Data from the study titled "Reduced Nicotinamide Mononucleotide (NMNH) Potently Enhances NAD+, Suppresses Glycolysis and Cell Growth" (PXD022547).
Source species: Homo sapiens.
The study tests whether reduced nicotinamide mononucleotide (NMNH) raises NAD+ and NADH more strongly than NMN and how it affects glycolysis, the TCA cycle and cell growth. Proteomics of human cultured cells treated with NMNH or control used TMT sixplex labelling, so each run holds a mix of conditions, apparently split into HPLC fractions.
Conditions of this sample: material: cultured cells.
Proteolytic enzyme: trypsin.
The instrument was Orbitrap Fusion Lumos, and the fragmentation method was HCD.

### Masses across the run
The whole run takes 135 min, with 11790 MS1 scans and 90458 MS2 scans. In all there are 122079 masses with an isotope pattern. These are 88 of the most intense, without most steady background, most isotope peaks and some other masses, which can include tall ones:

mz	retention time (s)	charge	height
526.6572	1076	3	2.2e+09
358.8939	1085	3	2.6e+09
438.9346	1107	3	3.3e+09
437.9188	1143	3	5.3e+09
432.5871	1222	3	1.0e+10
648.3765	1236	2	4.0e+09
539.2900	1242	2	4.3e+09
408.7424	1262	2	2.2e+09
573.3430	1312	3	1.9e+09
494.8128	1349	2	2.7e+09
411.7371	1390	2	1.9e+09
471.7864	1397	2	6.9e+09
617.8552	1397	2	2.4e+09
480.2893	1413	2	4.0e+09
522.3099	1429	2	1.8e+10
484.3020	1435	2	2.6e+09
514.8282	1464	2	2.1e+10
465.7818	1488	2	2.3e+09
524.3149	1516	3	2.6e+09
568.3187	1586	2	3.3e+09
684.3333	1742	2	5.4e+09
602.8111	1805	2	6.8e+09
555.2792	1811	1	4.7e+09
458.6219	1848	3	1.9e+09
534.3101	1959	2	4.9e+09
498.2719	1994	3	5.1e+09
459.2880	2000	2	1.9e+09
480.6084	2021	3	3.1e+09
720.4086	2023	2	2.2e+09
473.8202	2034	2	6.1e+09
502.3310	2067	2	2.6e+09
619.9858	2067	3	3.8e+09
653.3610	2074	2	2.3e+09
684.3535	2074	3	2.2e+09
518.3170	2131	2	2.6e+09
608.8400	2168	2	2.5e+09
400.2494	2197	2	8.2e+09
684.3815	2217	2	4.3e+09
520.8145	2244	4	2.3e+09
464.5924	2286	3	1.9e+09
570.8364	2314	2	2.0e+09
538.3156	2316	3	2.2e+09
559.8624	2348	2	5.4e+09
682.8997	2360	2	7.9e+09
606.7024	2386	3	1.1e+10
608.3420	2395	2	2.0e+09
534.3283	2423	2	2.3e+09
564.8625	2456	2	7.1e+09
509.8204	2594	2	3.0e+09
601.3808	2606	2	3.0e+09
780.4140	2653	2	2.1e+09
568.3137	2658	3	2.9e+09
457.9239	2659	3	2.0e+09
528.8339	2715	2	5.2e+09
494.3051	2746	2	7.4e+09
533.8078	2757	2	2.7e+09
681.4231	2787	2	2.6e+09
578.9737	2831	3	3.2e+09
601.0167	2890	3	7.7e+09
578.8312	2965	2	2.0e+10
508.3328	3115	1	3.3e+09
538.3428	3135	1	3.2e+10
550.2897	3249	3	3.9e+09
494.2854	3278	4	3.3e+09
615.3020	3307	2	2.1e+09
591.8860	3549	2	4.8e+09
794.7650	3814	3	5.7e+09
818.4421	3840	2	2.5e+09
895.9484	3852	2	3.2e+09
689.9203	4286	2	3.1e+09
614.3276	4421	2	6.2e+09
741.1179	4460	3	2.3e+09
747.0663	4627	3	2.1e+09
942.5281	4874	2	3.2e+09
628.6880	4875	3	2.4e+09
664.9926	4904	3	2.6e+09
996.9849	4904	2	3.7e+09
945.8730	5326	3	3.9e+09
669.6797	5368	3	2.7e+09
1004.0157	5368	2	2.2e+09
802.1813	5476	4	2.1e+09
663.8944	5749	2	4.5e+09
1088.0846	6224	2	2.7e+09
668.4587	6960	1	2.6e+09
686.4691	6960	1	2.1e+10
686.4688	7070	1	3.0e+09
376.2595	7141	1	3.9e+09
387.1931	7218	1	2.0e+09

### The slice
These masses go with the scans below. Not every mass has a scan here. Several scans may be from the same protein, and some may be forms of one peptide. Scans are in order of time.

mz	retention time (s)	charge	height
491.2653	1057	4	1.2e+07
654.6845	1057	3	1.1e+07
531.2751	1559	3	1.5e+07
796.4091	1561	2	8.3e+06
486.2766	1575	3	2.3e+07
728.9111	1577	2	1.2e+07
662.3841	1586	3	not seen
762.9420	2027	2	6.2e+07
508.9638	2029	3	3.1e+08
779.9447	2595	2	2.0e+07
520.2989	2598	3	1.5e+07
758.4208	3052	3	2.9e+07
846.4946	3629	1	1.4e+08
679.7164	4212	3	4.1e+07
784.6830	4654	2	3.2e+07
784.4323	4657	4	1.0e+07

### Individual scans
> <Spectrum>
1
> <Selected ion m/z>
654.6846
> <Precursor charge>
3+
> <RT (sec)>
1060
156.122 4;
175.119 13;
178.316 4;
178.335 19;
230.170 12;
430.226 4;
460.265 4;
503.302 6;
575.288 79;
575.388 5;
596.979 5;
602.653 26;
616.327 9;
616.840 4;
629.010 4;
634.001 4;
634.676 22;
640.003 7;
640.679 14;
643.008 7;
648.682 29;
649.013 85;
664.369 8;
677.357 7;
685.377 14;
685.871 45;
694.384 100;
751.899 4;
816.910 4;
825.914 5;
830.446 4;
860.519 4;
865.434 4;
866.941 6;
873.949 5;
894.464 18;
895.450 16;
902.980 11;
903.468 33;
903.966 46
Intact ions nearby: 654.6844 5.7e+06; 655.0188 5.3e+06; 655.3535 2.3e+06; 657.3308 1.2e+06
Peak labels: 175.12 y1 | 860.52 y5 | 694.38 y9++ | 751.90 y10++ | 460.27 b2 | 575.29 b3 | 430.23 b5++ | 830.45 b10++ | 894.46 b11++ | 685.38 y9-H2O++ | 685.87 y9-NH3++ | 648.68 parent-H2O+++ | 649.01 parent-NH3+++ | 230.17 intact tag
Ranked matches:
1) [+229.1629]-TEDQRNEEK[+229.1629]AQR (99%)

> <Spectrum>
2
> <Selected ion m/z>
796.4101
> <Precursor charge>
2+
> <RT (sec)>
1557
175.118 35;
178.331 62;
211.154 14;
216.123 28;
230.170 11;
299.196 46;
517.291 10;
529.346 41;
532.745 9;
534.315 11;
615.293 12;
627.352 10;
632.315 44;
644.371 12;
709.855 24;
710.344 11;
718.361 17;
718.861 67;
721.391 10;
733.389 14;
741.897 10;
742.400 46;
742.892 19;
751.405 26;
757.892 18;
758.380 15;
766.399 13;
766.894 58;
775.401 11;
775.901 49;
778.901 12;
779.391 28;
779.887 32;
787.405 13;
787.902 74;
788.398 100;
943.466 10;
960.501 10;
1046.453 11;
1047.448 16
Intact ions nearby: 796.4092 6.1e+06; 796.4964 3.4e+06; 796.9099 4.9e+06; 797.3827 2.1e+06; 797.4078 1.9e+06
Peak labels: 175.12 y1 | 529.35 y4 | 644.37 y5 | 960.50 y7 | 718.36 y11++ | 517.29 b4 | 632.32 b5 | 627.35 y5-NH3 | 943.47 y7-NH3 | 709.86 y11-NH3++ | 615.29 b5-NH3 | 1046.45 b8-NH3 | 787.41 parent-H2O++ | 787.90 parent-NH3++ | 788.40 parent-NH3++ iso1
Ranked matches:
1) RVFNDC[+57.0215]RDIIQR (99%)

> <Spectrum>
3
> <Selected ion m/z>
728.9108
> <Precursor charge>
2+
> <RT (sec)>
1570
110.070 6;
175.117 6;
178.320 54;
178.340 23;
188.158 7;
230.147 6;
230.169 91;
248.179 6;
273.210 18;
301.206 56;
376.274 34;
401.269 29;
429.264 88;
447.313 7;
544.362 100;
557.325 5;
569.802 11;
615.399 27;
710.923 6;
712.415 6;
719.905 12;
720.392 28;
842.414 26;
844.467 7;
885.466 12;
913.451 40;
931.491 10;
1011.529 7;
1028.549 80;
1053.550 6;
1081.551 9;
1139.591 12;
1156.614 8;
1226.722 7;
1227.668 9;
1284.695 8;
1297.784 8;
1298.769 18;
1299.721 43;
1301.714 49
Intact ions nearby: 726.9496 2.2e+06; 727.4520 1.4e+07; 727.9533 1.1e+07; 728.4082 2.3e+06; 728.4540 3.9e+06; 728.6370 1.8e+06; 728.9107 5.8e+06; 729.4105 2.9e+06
Peak labels: 376.27 y1 | 447.31 y2 | 544.36 y3 | 615.40 y4 | 844.47 y6 | 931.49 y7 | 1028.55 y8 | 1156.61 y9 | 301.21 b1 | 429.26 b2 | 842.41 b6 | 913.45 b7 | 712.42 y5-NH3 | 1011.53 y8-NH3 | 1139.59 y9-NH3 | 569.80 y9-H2O++ | 273.21 a1 | 401.27 a2 | 719.91 parent-H2O++ | 720.39 parent-NH3++ | 230.17 intact tag
Ranked matches:
1) [+229.1629]-AQPSDNAPAK[+229.1629] (99%)

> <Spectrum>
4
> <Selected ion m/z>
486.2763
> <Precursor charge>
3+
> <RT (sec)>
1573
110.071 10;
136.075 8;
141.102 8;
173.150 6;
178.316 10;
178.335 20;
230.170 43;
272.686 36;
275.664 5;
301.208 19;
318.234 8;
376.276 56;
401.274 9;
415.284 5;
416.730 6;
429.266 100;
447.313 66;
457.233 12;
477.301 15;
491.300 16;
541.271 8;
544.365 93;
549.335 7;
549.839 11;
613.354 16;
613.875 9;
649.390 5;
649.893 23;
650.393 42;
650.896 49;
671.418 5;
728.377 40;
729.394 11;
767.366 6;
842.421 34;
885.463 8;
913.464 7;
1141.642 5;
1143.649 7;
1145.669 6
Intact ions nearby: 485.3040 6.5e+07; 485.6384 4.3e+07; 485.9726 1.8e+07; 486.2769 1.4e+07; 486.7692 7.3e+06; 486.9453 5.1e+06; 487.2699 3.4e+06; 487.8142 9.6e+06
The same neutral mass as scan 3, in a different charge state and at about the same time. Shared peaks include that scan's b1, b2, b6, b7, y1, y2 and y3.
Peak labels: 376.28 y1 | 447.31 y2 | 544.37 y3 | 272.69 y3++ | 301.21 b1 | 429.27 b2 | 613.35 b4 | 728.38 b5 | 842.42 b6 | 913.46 b7 | 401.27 a2 | 885.46 a7 | 230.17 intact tag
Ranked matches:
1) [+229.1629]-AQPSDNAPAK[+229.1629] (99%)

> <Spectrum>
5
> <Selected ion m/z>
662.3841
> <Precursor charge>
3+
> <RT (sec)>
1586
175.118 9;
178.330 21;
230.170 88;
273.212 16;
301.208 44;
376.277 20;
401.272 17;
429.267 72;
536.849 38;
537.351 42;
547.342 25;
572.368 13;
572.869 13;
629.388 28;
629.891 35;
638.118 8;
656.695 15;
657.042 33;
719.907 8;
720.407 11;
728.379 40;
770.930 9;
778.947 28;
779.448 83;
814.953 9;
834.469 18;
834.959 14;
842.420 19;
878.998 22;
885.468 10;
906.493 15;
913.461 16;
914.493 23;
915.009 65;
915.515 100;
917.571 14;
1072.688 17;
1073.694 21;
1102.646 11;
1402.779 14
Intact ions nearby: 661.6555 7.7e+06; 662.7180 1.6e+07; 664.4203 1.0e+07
Against scan 4, this peptide measures about 528.32 Da heavier. The peaks in common include that scan's b1, b2, b5, b6, b7 and y1. Shifted by that mass, divided by the ion's charge: scan 4's y3 to 1072.69 (y6 here), y3++ to 536.85 (y6++ here).
Peak labels: 376.28 y1 | 547.34 y3 | 1072.69 y6 | 536.85 y6++ | 572.37 y7++ | 629.39 y8++ | 778.95 y11++ | 301.21 b1 | 429.27 b2 | 728.38 b5 | 842.42 b6 | 913.46 b7 | 719.91 b10++ | 834.47 y12-NH3++ | 273.21 a1 | 401.27 a2 | 885.47 a7 | 230.17 intact tag | 537.35 y6++ iso1 | 572.87 y7++ iso1 | 629.89 y8++ iso1 | 720.41 b10++ iso1 | 1073.69 y6 iso1
Ranked matches:
1) [+229.1629]-AQPSDNAPAK[+229.1629]GNK[+229.1629] (99%)

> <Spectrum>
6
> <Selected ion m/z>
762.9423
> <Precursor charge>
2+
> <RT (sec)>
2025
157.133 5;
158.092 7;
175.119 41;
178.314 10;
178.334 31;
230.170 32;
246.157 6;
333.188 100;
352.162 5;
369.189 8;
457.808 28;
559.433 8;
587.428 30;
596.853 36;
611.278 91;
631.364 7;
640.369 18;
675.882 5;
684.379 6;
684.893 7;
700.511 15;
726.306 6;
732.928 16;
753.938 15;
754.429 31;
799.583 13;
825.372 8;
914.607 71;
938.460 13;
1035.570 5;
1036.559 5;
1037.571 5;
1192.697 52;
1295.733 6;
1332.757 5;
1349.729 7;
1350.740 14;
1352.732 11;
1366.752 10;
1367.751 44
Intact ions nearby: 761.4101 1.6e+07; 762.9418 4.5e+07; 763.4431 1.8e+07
Peak labels: 175.12 y1 | 246.16 y2 | 333.19 y3 | 611.28 y5 | 726.31 y6 | 825.37 y7 | 938.46 y8 | 587.43 b1 | 700.51 b2 | 799.58 b3 | 914.61 b4 | 457.81 b4++ | 1192.70 b6 | 596.85 b6++ | 640.37 b7++ | 675.88 b8++ | 158.09 y1-NH3 | 631.36 b7-H2O++ | 1332.76 b8-H2O | 559.43 a1 | 753.94 parent-H2O++ | 754.43 parent-NH3++ | 230.17 intact tag
Ranked matches:
1) [+229.1629]-K[+229.1629]LVDYDSAR (99%)

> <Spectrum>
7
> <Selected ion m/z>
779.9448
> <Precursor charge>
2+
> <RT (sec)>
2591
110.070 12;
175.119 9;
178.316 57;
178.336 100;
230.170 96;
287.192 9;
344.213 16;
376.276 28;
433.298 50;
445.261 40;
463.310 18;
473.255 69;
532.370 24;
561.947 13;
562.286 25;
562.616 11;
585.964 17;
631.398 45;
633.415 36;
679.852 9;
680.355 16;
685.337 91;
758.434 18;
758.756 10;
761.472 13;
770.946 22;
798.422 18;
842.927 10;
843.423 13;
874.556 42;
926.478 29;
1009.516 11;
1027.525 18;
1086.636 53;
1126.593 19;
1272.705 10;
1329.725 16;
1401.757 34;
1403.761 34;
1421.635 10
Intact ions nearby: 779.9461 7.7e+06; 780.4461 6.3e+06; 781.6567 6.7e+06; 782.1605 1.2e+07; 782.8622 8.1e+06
Peak labels: 376.28 y1 | 433.30 y2 | 532.37 y3 | 633.42 y4 | 761.47 y5 | 874.56 y6 | 1086.64 y8 | 1272.71 y10 | 287.19 b1 | 344.21 b2 | 473.26 b3 | 685.34 b5 | 798.42 b6 | 926.48 b7 | 1027.53 b8 | 1126.59 b9 | 1009.52 b8-H2O | 445.26 a3 | 770.95 parent-H2O++ | 230.17 intact tag
Ranked matches:
1) [+229.1629]-GGEPDLQTVGK[+229.1629] (99%)

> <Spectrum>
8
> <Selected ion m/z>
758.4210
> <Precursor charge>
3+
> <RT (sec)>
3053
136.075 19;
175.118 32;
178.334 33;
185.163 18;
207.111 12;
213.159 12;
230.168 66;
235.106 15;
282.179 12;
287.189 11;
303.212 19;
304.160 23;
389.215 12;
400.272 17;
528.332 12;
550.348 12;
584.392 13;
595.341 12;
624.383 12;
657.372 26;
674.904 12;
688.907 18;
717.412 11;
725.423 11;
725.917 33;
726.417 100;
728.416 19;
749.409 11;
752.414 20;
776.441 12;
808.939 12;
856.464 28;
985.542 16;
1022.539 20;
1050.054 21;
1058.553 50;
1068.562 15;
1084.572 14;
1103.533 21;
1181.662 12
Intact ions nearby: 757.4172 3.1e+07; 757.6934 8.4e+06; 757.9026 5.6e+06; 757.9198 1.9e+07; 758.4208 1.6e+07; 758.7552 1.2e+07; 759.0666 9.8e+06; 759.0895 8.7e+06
Peak labels: 175.12 y1 | 304.16 y2 | 595.34 y8++ | 808.94 y12++ | 287.19 b1 | 400.27 b2 | 528.33 b3 | 657.37 b4 | 728.42 b5 | 856.46 b6 | 1084.57 b8 | 985.54 b14++ | 1050.05 b15++ | 1058.55 y7-H2O | 752.41 parent-H2O+++ | 230.17 intact tag
Ranked matches:
1) [+229.1629]-GIQEAQVELQK[+229.1629]ASEER (99%)

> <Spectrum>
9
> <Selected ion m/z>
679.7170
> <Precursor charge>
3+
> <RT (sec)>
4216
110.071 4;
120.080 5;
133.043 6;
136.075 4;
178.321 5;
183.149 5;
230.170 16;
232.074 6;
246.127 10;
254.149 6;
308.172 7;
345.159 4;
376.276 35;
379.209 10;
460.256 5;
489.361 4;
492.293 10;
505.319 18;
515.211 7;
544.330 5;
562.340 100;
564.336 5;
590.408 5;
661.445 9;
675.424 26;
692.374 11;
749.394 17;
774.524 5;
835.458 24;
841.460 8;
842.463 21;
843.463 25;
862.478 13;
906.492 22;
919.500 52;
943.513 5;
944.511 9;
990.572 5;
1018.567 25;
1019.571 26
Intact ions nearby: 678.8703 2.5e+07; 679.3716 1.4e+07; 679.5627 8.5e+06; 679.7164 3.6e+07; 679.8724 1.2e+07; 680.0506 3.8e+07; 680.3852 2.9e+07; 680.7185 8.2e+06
Peak labels: 376.28 y1 | 919.50 y5 | 460.26 y5++ | 1018.57 y6 | 1019.57 b5 | 133.04 imm. C(cam) | 230.17 intact tag
Ranked matches:
1) [+229.1629]-K[+229.1629]SC[+57.0215]GQVVEEWK[+229.1629] (90%)

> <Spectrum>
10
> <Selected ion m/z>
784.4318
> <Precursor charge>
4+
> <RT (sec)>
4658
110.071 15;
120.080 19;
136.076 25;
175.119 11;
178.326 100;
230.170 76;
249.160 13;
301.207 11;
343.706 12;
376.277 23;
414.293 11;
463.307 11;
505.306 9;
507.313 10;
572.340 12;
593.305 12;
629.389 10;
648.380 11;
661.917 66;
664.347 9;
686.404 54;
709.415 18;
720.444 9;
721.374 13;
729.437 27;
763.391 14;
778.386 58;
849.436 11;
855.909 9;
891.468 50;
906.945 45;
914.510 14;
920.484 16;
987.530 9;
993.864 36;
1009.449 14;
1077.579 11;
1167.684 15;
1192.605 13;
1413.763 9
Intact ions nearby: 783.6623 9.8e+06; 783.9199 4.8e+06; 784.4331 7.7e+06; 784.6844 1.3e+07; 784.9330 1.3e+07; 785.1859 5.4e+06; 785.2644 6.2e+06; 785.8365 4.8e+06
Peak labels: 376.28 y1 | 507.31 y2 | 661.92 y7++ | 709.42 y12+++ | 505.31 b2 | 763.39 b4 | 1009.45 b6 | 849.44 b10++ | 906.95 b11++ | 920.48 b17+++ | 120.08 imm. F | 136.08 imm. Y | 230.17 intact tag
Ranked matches:
1) [+229.1629]-FQEEMDTVMK[+229.1629]DPYK[+229.1629]VVMK[+229.1629] (90%)

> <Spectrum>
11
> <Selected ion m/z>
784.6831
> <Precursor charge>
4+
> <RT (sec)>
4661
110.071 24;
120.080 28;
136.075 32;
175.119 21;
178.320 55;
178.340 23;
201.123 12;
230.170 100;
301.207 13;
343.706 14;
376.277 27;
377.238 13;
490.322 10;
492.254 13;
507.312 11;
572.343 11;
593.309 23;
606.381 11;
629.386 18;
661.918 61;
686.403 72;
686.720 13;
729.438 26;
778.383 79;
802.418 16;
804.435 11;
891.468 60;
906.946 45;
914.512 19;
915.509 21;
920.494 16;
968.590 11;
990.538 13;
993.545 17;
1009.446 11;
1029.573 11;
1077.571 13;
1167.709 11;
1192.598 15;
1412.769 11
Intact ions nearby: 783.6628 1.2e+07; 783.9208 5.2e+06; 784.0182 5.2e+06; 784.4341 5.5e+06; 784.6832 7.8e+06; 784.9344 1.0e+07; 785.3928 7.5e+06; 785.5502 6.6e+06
Peak labels: 376.28 y1 | 507.31 y2 | 606.38 y3 | 661.92 y7++ | 377.24 b1 | 1009.45 b6 | 906.95 b11++ | 920.49 b17+++ | 120.08 imm. F | 136.08 imm. Y | 230.17 intact tag
Ranked matches:
1) [+229.1629]-FQEEMDTVMK[+229.1629]DPYK[+229.1629]VVMK[+229.1629] as its M+1 isotope (90%)

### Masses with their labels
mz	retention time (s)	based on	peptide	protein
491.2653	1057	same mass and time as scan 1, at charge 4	[+229.1629]-TEDQRNEEK[+229.1629]AQR	GNAS
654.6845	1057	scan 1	[+229.1629]-TEDQRNEEK[+229.1629]AQR	GNAS
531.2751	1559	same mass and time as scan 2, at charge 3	RVFNDC[+57.0215]RDIIQR	GNAS (or a close relative)
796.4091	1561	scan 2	RVFNDC[+57.0215]RDIIQR	GNAS (or a close relative)
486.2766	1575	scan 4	[+229.1629]-AQPSDNAPAK[+229.1629]	BIN1
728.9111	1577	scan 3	[+229.1629]-AQPSDNAPAK[+229.1629]	BIN1
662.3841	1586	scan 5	[+229.1629]-AQPSDNAPAK[+229.1629]GNK[+229.1629]	BIN1
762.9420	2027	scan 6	[+229.1629]-K[+229.1629]LVDYDSAR	BIN1 (or a close relative)
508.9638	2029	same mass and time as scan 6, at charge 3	[+229.1629]-K[+229.1629]LVDYDSAR	BIN1 (or a close relative)
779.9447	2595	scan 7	[+229.1629]-GGEPDLQTVGK[+229.1629]	GNL2
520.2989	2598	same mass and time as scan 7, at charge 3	[+229.1629]-GGEPDLQTVGK[+229.1629]	GNL2
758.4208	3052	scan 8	[+229.1629]-GIQEAQVELQK[+229.1629]ASEER	PDXDC1
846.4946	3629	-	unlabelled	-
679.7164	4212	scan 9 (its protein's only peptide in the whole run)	[+229.1629]-K[+229.1629]SC[+57.0215]GQVVEEWK[+229.1629]	ATP1B2 (rests on one peptide)
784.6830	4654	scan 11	[+229.1629]-FQEEMDTVMK[+229.1629]DPYK[+229.1629]VVMK[+229.1629] as its M+1 isotope	GNL2
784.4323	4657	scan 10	[+229.1629]-FQEEMDTVMK[+229.1629]DPYK[+229.1629]VVMK[+229.1629]	GNL2

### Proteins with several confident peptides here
- Scans 1 and 2: 2 peptides of Guanine nucleotide-binding protein G(s) subunit alpha isoforms short (GNAS, P63092). These scans cover residues 9-20 and 374-385 of its 394 residues. 1 of the peptides could also come from a close relative.
- Scans 3, 4, 5 and 6: 3 peptides of Myc box-dependent-interacting protein 1 (BIN1, O00499). These scans cover residues 146-154 and 283-295 of its 593 residues. 1 of the peptides could also come from a close relative.
- Scans 7, 10 and 11: 2 peptides of Nucleolar GTP-binding protein 2 (GNL2, Q13823). These scans cover residues 95-112 and 435-445 of its 731 residues.